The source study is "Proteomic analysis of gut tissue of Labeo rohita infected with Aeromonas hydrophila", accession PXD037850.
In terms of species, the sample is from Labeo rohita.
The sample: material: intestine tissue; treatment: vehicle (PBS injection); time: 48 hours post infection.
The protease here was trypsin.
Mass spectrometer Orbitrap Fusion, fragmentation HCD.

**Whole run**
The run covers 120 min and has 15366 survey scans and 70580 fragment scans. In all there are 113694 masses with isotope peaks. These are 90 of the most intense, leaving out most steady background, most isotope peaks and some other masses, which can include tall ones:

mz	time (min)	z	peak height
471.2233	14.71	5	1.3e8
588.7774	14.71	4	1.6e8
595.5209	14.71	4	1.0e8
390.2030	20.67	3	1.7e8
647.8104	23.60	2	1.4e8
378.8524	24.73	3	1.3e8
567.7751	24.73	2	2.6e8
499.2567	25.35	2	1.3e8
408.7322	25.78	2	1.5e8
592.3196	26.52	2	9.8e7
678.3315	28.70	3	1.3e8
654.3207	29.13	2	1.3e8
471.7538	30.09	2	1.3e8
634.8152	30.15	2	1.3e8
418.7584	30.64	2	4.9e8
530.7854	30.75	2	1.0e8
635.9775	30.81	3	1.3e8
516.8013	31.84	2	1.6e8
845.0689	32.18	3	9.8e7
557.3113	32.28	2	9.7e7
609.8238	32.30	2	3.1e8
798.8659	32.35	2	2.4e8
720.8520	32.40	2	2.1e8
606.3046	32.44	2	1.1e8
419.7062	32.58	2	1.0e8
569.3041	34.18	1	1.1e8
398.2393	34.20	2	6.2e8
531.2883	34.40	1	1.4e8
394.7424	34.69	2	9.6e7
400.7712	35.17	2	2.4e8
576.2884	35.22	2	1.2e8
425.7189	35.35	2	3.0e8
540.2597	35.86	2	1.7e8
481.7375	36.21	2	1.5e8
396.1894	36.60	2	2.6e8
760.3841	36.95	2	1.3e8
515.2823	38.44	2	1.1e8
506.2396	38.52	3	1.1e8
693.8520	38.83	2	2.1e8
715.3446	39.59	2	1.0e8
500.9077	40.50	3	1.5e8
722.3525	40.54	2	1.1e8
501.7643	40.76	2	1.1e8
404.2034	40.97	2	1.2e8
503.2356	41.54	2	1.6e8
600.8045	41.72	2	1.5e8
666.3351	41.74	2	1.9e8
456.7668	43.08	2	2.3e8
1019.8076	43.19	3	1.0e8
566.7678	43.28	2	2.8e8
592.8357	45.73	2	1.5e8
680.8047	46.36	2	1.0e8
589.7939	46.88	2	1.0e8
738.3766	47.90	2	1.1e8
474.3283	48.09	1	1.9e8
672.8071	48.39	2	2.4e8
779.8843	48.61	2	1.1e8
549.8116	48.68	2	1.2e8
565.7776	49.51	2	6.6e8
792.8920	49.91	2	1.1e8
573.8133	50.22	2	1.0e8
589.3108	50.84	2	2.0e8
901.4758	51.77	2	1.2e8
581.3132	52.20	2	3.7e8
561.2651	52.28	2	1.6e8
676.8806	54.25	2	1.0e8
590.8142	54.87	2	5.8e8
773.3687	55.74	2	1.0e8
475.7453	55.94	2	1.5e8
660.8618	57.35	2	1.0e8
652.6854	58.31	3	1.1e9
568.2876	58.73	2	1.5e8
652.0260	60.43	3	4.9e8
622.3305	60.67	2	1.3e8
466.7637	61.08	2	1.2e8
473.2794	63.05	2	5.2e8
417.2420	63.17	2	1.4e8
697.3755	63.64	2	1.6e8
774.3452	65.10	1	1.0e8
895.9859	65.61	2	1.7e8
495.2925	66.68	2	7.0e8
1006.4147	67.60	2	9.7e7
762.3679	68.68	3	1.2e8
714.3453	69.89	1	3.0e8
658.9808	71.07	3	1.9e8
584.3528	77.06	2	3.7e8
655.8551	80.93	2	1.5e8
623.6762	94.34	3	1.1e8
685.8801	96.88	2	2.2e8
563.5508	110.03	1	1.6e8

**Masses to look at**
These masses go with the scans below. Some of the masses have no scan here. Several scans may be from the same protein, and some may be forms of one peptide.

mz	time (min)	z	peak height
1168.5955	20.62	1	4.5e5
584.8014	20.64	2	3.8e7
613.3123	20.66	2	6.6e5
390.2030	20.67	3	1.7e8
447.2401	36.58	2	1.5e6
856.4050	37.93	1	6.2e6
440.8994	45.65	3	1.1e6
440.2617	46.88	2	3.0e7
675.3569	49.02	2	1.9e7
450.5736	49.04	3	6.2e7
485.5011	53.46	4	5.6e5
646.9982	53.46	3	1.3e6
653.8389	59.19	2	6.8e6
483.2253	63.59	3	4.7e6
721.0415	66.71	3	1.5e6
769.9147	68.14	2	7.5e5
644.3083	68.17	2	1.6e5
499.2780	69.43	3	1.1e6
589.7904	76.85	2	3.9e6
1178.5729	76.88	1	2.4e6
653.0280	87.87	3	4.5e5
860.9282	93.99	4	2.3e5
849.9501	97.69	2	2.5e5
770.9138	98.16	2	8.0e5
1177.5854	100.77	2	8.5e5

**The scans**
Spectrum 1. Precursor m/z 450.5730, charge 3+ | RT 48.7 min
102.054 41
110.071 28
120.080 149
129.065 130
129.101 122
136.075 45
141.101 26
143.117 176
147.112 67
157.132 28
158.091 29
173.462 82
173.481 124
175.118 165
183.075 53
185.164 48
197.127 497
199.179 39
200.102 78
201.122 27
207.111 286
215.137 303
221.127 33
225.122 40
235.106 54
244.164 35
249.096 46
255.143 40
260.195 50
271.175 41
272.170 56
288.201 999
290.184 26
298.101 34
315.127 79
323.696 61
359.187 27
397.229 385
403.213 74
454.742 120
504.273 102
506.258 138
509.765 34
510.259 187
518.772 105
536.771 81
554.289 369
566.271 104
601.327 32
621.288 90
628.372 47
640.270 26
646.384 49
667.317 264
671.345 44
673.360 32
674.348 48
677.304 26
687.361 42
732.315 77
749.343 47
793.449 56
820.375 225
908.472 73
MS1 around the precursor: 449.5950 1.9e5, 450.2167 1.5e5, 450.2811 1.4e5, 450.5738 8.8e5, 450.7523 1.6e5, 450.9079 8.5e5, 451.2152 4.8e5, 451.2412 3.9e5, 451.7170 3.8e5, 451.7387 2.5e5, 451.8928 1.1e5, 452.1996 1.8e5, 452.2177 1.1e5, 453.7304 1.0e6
ID: EIAQDFKTELR (confidence 0.99)
From: a variant or close relative of Histone H2B (H4Q32_028412, A0ABQ8L4G8)
Explained peaks:
y2: 288.20
y6^2+: 397.23
y9^2+: 554.29
a2: 215.14
y8-17^2+: 510.26
y1: 175.12
imm(F): 120.08
FKTE internal: 506.26
y7^2+: 454.74
y8^2+: 518.77
AQD internal: 315.13
AQ internal: 200.10
y7: 908.47
y5^2+: 323.70
y6: 793.45
y5: 646.38
y5-18: 628.37
a1: 102.05
y2-17: 271.18
b2-18: 225.12
y8-18^2+: 509.77
y1-17: 158.09
KTE internal: 359.19

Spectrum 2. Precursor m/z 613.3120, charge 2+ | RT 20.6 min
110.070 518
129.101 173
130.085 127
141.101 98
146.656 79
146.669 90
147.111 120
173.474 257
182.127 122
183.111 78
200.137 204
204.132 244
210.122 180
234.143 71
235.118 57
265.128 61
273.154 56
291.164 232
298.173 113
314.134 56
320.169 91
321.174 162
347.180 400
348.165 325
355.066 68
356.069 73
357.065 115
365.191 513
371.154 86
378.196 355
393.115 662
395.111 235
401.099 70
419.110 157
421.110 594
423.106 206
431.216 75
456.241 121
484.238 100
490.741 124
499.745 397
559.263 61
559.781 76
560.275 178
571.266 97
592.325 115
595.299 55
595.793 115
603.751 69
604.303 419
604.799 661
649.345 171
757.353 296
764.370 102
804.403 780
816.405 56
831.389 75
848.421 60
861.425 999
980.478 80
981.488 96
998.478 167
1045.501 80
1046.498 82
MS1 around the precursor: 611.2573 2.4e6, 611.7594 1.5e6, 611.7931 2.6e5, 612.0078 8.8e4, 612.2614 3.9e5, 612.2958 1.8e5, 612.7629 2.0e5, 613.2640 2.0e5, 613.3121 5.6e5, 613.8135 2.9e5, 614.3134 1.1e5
ID: no peptide assigned

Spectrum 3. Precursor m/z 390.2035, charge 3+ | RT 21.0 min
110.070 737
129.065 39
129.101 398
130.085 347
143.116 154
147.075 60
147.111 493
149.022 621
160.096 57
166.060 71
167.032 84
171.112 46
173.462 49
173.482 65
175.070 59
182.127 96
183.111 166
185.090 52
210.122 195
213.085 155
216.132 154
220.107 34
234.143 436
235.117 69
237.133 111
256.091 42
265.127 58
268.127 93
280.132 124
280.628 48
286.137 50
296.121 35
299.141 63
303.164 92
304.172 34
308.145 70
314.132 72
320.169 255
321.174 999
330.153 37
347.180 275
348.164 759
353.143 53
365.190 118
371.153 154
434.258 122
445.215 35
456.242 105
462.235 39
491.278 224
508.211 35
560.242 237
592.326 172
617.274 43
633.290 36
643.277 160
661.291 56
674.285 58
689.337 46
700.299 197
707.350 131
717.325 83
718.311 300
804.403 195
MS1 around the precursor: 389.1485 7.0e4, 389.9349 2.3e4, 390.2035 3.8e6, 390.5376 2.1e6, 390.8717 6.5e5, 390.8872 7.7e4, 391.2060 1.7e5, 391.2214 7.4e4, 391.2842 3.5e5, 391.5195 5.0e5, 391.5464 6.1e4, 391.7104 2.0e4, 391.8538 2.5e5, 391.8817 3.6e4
ID: QVHPDTGISSK (confidence 0.99)
From: Histone H2B (H4Q32_028412, A0ABQ8L4G8)
Explained peaks:
y3: 321.17
b3-17: 348.16
imm(H): 110.07
y1: 147.11
y2: 234.14
y1-18: 129.10
y1-17: 130.09
b7-17: 718.31
b3-18: 347.18
b5-17: 560.24
y5: 491.28
y8: 804.40
b2-18: 210.12
y6: 592.33
PD internal: 213.09
y2-18: 216.13
PDTG internal: 371.15
GI-28 internal: 143.12
y7: 707.35
b5-18^2+: 280.13
y4: 434.26
b3: 365.19
VH internal: 237.13
y3-18: 303.16
b7-18: 717.33
PDT internal: 314.13
HP internal: 235.12
SS-28 internal: 147.08
SS internal: 175.07
b6-17: 661.29
PD-28 internal: 185.09
b5-17^2+: 280.63
y7-18: 689.34
GI internal: 171.11
PDT-18 internal: 296.12
b4-17: 445.22

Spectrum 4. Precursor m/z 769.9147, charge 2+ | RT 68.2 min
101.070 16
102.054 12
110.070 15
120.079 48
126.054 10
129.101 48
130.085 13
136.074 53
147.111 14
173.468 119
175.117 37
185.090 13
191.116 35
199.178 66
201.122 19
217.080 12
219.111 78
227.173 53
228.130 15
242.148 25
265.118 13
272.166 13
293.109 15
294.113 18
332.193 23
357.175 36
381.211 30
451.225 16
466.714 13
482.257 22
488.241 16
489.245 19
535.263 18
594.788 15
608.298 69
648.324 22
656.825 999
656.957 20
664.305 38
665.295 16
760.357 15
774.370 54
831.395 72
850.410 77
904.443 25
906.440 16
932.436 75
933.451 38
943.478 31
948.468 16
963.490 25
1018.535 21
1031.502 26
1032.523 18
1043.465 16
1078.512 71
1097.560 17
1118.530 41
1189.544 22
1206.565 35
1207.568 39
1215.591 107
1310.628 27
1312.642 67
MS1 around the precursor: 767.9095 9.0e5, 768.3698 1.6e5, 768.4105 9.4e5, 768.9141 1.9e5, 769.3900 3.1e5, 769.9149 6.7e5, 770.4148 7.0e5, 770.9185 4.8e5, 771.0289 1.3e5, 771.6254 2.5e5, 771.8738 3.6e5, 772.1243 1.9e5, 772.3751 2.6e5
ID: ILPPSVTGPPEFER (confidence 0.99)
From: Microsomal glutathione S-transferase 2 (H4Q32_021030, A0ABQ8M268)
Explained peaks:
y12^2+: 656.83
y11: 1215.59
y8: 932.44
y7: 831.40
y11^2+: 608.30
y12: 1312.64
a2: 199.18
y6: 774.37
b2: 227.17
imm(F): 120.08
y10: 1118.53
y1: 175.12
PPSV internal: 381.21
y9: 1031.50
PPSVT internal: 482.26
VT internal: 201.12
y3: 451.23
PS internal: 185.09
imm(E): 102.05

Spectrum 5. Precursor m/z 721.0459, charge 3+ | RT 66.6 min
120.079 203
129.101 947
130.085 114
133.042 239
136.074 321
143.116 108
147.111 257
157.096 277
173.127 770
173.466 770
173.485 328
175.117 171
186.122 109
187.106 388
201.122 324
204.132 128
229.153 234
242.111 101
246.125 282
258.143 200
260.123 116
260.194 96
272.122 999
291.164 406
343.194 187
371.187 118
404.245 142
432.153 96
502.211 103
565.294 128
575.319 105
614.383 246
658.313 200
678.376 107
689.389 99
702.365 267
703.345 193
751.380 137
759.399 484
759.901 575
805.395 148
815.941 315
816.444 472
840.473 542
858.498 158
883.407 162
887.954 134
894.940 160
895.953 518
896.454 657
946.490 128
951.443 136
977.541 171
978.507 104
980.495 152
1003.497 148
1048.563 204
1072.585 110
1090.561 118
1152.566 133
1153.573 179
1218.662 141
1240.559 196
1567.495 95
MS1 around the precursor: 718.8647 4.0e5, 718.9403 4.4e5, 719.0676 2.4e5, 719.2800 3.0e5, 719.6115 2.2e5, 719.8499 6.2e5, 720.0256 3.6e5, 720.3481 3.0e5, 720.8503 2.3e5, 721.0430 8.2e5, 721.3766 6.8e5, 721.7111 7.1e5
ID: GVDVC(cam)INNAGLAHPEPLLSGK (confidence 0.90)
From: Dehydrogenase/reductase SDR family member 11 (ROHU_034223, A0A498L6M0)
Explained peaks:
b3: 272.12
a2: 129.10
y17^2+ iso1: 896.45
y15^2+ iso1: 759.90
y8: 840.47
y17^2+: 895.95
y15^2+: 759.40
y16^2+ iso1: 816.44
y3: 291.16
y2-17: 187.11
y16^2+: 815.94
b2: 157.10
y1: 147.11
y6: 614.38
imm(C(cam)): 133.04
y10: 1048.56
LSG internal: 258.14
a4: 343.19
y9: 977.54
y4: 404.25
y12: 1218.66
y2: 204.13
b4: 371.19
y1-17: 130.09
y2-18: 186.12

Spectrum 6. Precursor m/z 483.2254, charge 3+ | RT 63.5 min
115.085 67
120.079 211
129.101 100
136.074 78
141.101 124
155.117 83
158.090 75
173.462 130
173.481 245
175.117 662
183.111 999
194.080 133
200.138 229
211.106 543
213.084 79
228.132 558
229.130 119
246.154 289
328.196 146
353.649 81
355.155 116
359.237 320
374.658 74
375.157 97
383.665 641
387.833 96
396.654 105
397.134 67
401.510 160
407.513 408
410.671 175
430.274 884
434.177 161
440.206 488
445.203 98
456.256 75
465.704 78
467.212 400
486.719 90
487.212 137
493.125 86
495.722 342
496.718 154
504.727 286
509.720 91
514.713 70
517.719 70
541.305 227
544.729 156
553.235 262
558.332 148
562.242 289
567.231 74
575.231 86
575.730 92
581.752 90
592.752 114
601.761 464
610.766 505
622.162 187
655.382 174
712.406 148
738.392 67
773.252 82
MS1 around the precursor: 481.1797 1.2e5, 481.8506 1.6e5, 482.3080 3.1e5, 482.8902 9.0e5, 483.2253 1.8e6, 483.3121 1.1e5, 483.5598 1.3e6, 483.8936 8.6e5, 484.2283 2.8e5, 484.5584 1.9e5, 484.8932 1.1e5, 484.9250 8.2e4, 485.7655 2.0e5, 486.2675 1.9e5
ID: unidentified

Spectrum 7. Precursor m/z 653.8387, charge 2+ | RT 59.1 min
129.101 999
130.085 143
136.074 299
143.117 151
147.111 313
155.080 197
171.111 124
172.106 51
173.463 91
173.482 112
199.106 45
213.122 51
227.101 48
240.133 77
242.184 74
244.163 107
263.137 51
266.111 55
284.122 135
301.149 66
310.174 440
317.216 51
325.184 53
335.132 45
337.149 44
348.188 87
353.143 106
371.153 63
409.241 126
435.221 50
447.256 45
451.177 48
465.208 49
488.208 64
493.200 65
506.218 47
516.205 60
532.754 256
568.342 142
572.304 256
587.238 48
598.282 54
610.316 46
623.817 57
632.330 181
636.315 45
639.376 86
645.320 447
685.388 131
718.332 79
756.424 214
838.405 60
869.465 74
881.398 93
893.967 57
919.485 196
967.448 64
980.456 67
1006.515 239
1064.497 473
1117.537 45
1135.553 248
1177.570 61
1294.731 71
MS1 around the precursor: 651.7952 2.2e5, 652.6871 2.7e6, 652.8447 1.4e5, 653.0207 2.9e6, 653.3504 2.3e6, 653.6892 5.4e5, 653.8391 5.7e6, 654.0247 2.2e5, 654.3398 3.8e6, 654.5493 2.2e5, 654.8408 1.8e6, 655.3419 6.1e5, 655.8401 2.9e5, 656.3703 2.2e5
ID: (carb)-KESYAIYVYK (confidence 0.90)
From: Histone H2B (H4Q32_028412, A0ABQ8L4G8)
Explained peaks:
y1-18: 129.10
p-17^2+: 645.32
y2: 310.17
y1: 147.11
imm(Y): 136.07
y4: 572.30
y9: 1135.55
y8: 1006.52
y6: 756.42
y7: 919.49
y1-17: 130.09
b2-17: 284.12
y5: 685.39
y3: 409.24
b7-17: 881.40
YAI internal: 348.19
b6-17: 718.33
b8-17: 980.46
b2: 301.15
b3-17: 371.15
YV internal: 263.14
b1: 172.11
SYAI internal: 435.22
ESYA internal: 451.18
AIYV internal: 447.26
y9-18: 1117.54

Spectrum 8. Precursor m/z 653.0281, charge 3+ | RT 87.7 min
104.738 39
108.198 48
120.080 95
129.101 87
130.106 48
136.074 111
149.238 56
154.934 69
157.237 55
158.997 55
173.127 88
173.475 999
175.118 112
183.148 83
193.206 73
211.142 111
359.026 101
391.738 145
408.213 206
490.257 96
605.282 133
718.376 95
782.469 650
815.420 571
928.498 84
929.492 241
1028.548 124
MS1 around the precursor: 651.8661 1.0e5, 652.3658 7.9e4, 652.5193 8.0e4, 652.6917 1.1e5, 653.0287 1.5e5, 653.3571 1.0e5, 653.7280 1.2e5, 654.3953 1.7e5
ID: SSLKDGDILVLPLDLSDR via the M+1 peak (confidence 0.90)
From: Dehydrogenase/reductase SDR family member 7 (H4Q32_009337, A0ABQ8M4T2)
Explained peaks:
y7: 815.42
b9: 929.49
y7^2+: 408.21
y5: 605.28
b10: 1028.55
y1: 175.12
y4: 490.26
y6: 718.38
y8: 928.50

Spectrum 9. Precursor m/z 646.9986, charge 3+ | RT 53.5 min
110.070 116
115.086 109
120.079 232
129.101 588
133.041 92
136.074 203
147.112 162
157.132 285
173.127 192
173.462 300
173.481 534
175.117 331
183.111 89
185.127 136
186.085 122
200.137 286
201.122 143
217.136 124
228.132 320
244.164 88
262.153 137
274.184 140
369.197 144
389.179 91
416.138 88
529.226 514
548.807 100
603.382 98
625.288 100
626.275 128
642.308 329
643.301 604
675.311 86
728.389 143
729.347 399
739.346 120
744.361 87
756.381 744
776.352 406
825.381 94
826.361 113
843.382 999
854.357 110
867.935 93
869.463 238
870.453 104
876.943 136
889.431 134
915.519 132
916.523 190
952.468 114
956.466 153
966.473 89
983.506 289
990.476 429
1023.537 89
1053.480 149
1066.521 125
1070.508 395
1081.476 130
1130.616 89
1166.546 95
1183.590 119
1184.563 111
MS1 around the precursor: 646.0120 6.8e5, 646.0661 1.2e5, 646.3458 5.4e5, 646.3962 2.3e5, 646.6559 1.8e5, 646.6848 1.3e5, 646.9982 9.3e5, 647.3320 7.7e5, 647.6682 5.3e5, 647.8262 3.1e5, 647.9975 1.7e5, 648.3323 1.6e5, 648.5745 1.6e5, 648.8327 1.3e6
ID: KVDDGQIININSIC(cam)GHR (confidence 0.99)
From: Dehydrogenase/reductase SDR family member 11 (ROHU_034223, A0A498L6M0)
Explained peaks:
y7: 843.38
b7: 756.38
b6: 643.30
y4: 529.23
y6: 729.35
y9: 1070.51
y1: 175.12
y5: 642.31
IN internal: 228.13
b9: 983.51
IN-28 internal: 200.14
b8: 869.46
SI-28 internal: 173.13
y8: 956.47
y9-17: 1053.48
y3: 369.20
SI internal: 201.12
a7: 728.39
b6-17: 626.28
GQ internal: 186.09
y10: 1183.59
imm(H): 110.07
y7-17: 826.36
b6-18: 625.29
imm(C(cam)): 133.04
SI-18 internal: 183.11
b9-17: 966.47
DDGQ internal: 416.14

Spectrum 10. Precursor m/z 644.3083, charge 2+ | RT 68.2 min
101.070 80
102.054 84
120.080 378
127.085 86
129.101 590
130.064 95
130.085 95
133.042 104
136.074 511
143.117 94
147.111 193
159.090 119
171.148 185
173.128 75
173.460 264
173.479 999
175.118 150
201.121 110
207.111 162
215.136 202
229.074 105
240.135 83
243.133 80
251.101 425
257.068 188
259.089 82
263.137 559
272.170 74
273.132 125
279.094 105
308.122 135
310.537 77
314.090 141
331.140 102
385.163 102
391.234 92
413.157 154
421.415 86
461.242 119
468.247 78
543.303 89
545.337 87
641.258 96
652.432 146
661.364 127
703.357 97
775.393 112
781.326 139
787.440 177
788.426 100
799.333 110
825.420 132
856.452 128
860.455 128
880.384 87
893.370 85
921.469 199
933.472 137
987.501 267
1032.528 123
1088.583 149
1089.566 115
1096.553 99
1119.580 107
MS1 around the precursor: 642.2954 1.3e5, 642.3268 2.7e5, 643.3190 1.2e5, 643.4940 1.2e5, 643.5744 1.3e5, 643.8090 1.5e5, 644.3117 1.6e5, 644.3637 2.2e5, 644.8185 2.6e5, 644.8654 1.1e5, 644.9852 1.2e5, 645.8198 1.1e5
ID: not identified

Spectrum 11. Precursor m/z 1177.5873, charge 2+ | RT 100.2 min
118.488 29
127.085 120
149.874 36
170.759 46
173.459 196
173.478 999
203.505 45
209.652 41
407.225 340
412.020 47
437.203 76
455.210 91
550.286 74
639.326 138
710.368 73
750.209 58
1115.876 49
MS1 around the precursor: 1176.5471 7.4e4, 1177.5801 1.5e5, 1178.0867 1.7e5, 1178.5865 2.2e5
ID: (pyro)-QIETLAAEC(cam)VSSGFSGTLIPYK (confidence 0.60)
From: Dehydrogenase/reductase SDR family member 11 (ROHU_034223, A0A498L6M0), if the peptide is right
Explained peaks:
y3: 407.23
b6: 639.33
b4: 455.21
b4-18: 437.20
b5-18: 550.29
b7: 710.37

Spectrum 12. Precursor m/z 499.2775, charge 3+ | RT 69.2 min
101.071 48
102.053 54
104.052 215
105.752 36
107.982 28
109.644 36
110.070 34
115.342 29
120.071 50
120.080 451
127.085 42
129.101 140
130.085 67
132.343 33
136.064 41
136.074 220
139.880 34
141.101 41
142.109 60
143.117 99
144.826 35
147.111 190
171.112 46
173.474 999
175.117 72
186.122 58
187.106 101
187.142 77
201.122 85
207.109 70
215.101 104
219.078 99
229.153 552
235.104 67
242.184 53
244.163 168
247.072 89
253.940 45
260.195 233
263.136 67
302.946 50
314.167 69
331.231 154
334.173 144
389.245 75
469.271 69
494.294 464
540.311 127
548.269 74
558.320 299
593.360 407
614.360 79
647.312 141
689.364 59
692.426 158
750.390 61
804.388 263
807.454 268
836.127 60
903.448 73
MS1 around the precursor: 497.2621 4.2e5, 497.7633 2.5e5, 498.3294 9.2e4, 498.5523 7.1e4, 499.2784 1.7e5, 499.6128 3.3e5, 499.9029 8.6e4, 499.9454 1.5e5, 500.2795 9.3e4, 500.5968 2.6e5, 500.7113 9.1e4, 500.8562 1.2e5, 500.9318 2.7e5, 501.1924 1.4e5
ID: (cam)-KTVTAMDVVYALK (confidence 0.80) or K(cam)TVTAMDVVYALK (confidence 0.10)
From: Histone H2B (H4Q32_028412, A0ABQ8L4G8)
Explained peaks (best match):
y4: 494.29
y5: 593.36
b5: 558.32
y7: 807.45
b7: 804.39
y2: 260.20
imm(Y): 136.07
imm(M): 104.05
y1: 147.11
y6: 692.43
y3: 331.23
VYA internal: 334.17
y1-18: 129.10
b5-18: 540.31
DV internal: 215.10
DV-28 internal: 187.11
MD-28 internal: 219.08
MD internal: 247.07
TV internal: 201.12
b8: 903.45
YA-28 internal: 207.11
DVV internal: 314.17
b4-18: 469.27
y1-17: 130.09
VY internal: 263.14
YA internal: 235.10
b6: 689.36
b1: 186.12
y2-18: 242.18

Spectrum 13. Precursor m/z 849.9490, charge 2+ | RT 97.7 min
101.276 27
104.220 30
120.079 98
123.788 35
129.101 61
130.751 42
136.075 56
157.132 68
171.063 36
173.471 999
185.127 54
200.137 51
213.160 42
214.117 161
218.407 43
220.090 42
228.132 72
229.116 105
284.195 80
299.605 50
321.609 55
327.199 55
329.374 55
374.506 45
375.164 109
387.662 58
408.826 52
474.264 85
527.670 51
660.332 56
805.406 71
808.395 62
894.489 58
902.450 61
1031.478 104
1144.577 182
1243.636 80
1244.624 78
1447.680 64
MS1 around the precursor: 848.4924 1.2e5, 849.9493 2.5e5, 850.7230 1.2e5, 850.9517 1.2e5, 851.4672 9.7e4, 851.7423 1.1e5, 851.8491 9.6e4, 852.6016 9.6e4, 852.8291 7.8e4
ID: VNLEVLEELADGLER (confidence 0.99)
From: Serine threonine-kinase Nek5-like isoform X1 (ROHU_009178, A0A498MAK6)
Explained peaks:
y10: 1144.58
b2: 214.12
y9: 1031.48
y4: 474.26
y11: 1243.64
y8: 902.45
y6: 660.33
b3: 327.20

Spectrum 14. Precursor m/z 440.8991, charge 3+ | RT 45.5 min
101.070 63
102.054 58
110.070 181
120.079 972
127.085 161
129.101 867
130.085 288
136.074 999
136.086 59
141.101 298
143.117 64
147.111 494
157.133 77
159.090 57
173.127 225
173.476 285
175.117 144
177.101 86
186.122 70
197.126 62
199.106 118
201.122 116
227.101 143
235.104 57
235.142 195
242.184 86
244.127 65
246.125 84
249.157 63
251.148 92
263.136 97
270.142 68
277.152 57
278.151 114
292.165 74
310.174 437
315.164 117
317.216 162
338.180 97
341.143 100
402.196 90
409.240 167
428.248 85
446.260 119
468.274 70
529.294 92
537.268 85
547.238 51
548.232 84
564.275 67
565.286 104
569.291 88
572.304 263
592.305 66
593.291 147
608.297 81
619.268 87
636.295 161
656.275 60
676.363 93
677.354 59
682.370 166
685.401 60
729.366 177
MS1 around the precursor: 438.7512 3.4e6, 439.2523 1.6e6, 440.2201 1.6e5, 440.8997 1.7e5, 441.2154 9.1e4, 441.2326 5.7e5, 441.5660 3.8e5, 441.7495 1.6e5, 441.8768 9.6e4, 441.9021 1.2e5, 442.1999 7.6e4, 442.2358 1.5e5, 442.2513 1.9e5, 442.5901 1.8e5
Against scan 7, this peptide measures about 14.01 Da heavier. Shared peaks include that scan's y1, y2, y3 and y4. Shifted by that mass: scan 7's b1 to 186.12, b2 to 315.16.
ID: (cam)-KESYAIYVYK (confidence 0.70)
From: Histone H2B (H4Q32_028412, A0ABQ8L4G8), if the peptide is right
Explained peaks:
imm(Y): 136.07
y1-18: 129.10
y1: 147.11
y2: 310.17
y1-17: 130.09
y4: 572.30
y3: 409.24
b5: 636.30
b2: 315.16
b3: 402.20
b5-17: 619.27
b4-17: 548.23
a5: 608.30
y2-18: 292.17
b1: 186.12
imm(E): 102.05

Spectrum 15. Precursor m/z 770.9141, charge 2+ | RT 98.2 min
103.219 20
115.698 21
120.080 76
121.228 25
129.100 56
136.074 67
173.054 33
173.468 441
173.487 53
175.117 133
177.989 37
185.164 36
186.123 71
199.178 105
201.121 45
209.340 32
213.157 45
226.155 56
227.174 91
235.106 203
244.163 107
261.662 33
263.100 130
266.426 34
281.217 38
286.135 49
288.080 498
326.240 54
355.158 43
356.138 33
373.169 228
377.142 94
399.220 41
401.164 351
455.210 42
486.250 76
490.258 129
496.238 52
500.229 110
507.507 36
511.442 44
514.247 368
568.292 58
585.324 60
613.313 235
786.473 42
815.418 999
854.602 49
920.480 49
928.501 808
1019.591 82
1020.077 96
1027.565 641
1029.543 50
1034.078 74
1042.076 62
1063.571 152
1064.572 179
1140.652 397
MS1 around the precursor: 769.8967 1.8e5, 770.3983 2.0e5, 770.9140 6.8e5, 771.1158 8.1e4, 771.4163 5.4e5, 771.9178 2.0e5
ID: DGDILVLPLDLSDR (confidence 0.99)
From: Dehydrogenase/reductase SDR family member 7 (H4Q32_009337, A0ABQ8M4T2)
Explained peaks:
y7: 815.42
y8: 928.50
y9: 1027.57
b3: 288.08
y10: 1140.65
b5: 514.25
b4: 401.16
b6: 613.31
a4: 373.17
y1: 175.12
y4: 490.26
IL-28 internal: 199.18
IL internal: 227.17
a5: 486.25
ILV internal: 326.24
b5-18: 496.24
GDI internal: 286.14
LS internal: 201.12
LV internal: 213.16
GDIL internal: 399.22
LV-28 internal: 185.16
b2: 173.05

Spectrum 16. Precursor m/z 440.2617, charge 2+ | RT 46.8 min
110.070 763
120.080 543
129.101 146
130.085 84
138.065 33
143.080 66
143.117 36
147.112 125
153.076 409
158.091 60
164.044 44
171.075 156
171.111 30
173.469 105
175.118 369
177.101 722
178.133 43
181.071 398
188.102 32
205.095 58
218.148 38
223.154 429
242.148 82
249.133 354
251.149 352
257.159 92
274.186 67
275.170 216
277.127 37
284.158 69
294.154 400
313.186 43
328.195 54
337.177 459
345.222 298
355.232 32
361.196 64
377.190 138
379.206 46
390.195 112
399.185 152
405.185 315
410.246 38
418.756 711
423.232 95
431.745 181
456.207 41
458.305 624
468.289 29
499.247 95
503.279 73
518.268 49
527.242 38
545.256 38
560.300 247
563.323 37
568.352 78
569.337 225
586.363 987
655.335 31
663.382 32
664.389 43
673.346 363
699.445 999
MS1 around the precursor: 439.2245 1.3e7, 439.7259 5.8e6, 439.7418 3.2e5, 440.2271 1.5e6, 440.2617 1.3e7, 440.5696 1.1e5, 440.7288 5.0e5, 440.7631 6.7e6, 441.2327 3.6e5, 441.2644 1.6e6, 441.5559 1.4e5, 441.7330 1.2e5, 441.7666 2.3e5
ID: (carb)-HLQLAVR (confidence 0.90)
From: Histone H2B (H4Q32_028412, A0ABQ8L4G8)
Explained peaks:
y6: 699.45
y5: 586.36
imm(H): 110.07
y4: 458.31
a1: 153.08
b2: 294.15
b1: 181.07
y1: 175.12
b3-17: 405.19
y3: 345.22
y5-17: 569.34
p-17^2+: 431.75
y2-17: 257.16
LQ internal: 242.15
y2: 274.19
y1-17: 158.09
y3-17: 328.20
b4-17: 518.27
QLA internal: 313.19
AV-28 internal: 143.12
LQL internal: 355.23
AV internal: 171.11

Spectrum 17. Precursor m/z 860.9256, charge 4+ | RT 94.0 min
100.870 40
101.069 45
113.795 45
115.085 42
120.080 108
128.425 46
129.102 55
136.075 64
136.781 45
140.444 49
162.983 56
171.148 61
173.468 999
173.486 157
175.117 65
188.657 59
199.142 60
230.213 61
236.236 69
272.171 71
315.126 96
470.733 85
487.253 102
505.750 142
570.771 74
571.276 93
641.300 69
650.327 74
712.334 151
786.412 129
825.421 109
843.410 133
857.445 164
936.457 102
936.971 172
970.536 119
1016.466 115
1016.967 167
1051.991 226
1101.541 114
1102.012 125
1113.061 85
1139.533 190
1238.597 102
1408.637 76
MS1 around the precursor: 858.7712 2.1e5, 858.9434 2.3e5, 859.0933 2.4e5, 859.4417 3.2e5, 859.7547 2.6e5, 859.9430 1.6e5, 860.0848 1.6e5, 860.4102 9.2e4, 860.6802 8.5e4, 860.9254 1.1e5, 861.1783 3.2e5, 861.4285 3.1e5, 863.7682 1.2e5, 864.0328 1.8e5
ID: VHEFQAINAEVVAC(cam)SVDSQFTHLAWINTPR via the M+1 peak (confidence 0.90)
From: thioredoxin-dependent peroxiredoxin (ROHU_009509, A0A498L8V5)
Explained peaks:
y18^2+: 1051.99
b10: 1139.53
y17^2+ iso1: 1016.97
y7: 857.45
b6: 712.33
b9^2+: 505.75
y14^2+: 843.41
y6: 786.41
y8: 970.54
y17^2+: 1016.47
y19^2+: 1101.54
b7: 825.42
imm(F): 120.08
y4: 487.25
b11: 1238.60
y16^2+: 936.46
NAE internal: 315.13
y2: 272.17
b5: 641.30
y1: 175.12
imm(Q): 101.07

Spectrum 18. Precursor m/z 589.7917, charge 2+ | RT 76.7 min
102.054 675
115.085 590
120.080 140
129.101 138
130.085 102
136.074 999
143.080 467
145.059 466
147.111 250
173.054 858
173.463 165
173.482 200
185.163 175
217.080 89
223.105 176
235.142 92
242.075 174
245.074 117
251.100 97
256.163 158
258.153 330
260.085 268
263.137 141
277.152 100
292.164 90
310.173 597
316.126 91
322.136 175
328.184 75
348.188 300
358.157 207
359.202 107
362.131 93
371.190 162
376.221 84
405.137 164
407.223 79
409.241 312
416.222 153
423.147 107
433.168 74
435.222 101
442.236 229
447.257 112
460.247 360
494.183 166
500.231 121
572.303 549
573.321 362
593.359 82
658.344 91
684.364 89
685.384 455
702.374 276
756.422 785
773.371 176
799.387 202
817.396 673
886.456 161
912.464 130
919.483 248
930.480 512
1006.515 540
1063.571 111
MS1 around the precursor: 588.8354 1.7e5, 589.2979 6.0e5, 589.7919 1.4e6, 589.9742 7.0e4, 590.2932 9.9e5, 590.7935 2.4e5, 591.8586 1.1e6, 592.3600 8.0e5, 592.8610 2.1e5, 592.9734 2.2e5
Relative to scan 7, the neutral mass is about 128.09 Da lighter. Shared peaks include that scan's y1, y2, y3, y4, y5, y6, y7 and y8. Shifted by that mass: that scan's b2 to 173.05 (b1 here).
ID: (carb)-ESYAIYVYK (confidence 0.90)
From: Histone H2B (H4Q32_028412, A0ABQ8L4G8)
Explained peaks:
imm(Y): 136.07
b1: 173.05
y6: 756.42
imm(E): 102.05
y2: 310.17
y4: 572.30
y8: 1006.52
a1: 145.06
y5: 685.38
y7^2+: 460.25
y3: 409.24
YAI internal: 348.19
b2: 260.09
y1: 147.11
y7: 919.48
SY-28 internal: 223.11
SYA internal: 322.14
b2-18: 242.08
b4: 494.18
b3-18: 405.14
YV internal: 263.14
y1-18: 129.10
AIYV internal: 447.26
b3: 423.15
y1-17: 130.09
SYAI internal: 435.22
IY internal: 277.15
SY internal: 251.10
YV-28 internal: 235.14
y2-18: 292.16
IYV internal: 376.22

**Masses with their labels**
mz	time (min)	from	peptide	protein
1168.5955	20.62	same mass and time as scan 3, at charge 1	QVHPDTGISSK	Histone H2B (A0ABQ8L4G8)
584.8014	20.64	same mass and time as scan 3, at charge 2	QVHPDTGISSK	Histone H2B (A0ABQ8L4G8)
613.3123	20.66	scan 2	unknown	-
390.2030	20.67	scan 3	QVHPDTGISSK	Histone H2B (A0ABQ8L4G8)
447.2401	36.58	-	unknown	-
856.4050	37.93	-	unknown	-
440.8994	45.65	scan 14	(cam)-KESYAIYVYK (uncertain)	Histone H2B (A0ABQ8L4G8), if the peptide is right
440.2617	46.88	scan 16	(carb)-HLQLAVR	Histone H2B (A0ABQ8L4G8)
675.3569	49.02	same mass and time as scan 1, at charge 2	EIAQDFKTELR	a variant or close relative of Histone H2B (A0ABQ8L4G8)
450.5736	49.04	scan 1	EIAQDFKTELR	a variant or close relative of Histone H2B (A0ABQ8L4G8)
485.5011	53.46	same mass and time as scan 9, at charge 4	KVDDGQIININSIC(cam)GHR	Dehydrogenase/reductase SDR family member 11 (A0A498L6M0)
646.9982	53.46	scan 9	KVDDGQIININSIC(cam)GHR	Dehydrogenase/reductase SDR family member 11 (A0A498L6M0)
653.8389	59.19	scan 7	(carb)-KESYAIYVYK	Histone H2B (A0ABQ8L4G8)
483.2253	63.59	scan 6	unknown	-
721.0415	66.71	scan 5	GVDVC(cam)INNAGLAHPEPLLSGK	Dehydrogenase/reductase SDR family member 11 (A0A498L6M0)
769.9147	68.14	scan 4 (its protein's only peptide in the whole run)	ILPPSVTGPPEFER	Microsomal glutathione S-transferase 2 (A0ABQ8M268) (rests on one peptide)
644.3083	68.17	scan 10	unknown	-
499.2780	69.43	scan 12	(cam)-KTVTAMDVVYALK (site uncertain)	Histone H2B (A0ABQ8L4G8)
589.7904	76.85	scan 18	(carb)-ESYAIYVYK	Histone H2B (A0ABQ8L4G8)
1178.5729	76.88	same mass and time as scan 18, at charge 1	(carb)-ESYAIYVYK	Histone H2B (A0ABQ8L4G8)
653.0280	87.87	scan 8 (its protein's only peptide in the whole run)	SSLKDGDILVLPLDLSDR via the M+1 peak	Dehydrogenase/reductase SDR family member 7 (A0ABQ8M4T2) (rests on one peptide)
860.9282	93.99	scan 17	VHEFQAINAEVVAC(cam)SVDSQFTHLAWINTPR via the M+1 peak	thioredoxin-dependent peroxiredoxin (A0A498L8V5)
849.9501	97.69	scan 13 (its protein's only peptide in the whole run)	VNLEVLEELADGLER	Serine threonine-kinase Nek5-like isoform X1 (A0A498MAK6) (rests on one peptide)
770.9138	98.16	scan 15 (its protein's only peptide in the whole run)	DGDILVLPLDLSDR	Dehydrogenase/reductase SDR family member 7 (A0ABQ8M4T2) (rests on one peptide)
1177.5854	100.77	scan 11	(pyro)-QIETLAAEC(cam)VSSGFSGTLIPYK (uncertain)	Dehydrogenase/reductase SDR family member 11 (A0A498L6M0), if the peptide is right

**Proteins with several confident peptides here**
- Scans 1, 3, 7, 12, 16 and 18: 6 peptides of Histone H2B (H4Q32_028412, A0ABQ8L4G8) or of its close relatives. Scan 14 may belong here too.
- Scans 5 and 9: 2 peptides of Dehydrogenase/reductase SDR family member 11 (ROHU_034223, A0A498L6M0). These scans cover residues 85-105 and 135-151 of its 233 residues. Scan 11 may belong here too.
- Scans 8 and 15: 2 peptides of Dehydrogenase/reductase SDR family member 7 (H4Q32_009337, A0ABQ8M4T2). These scans cover residues 98-115 of its 339 residues.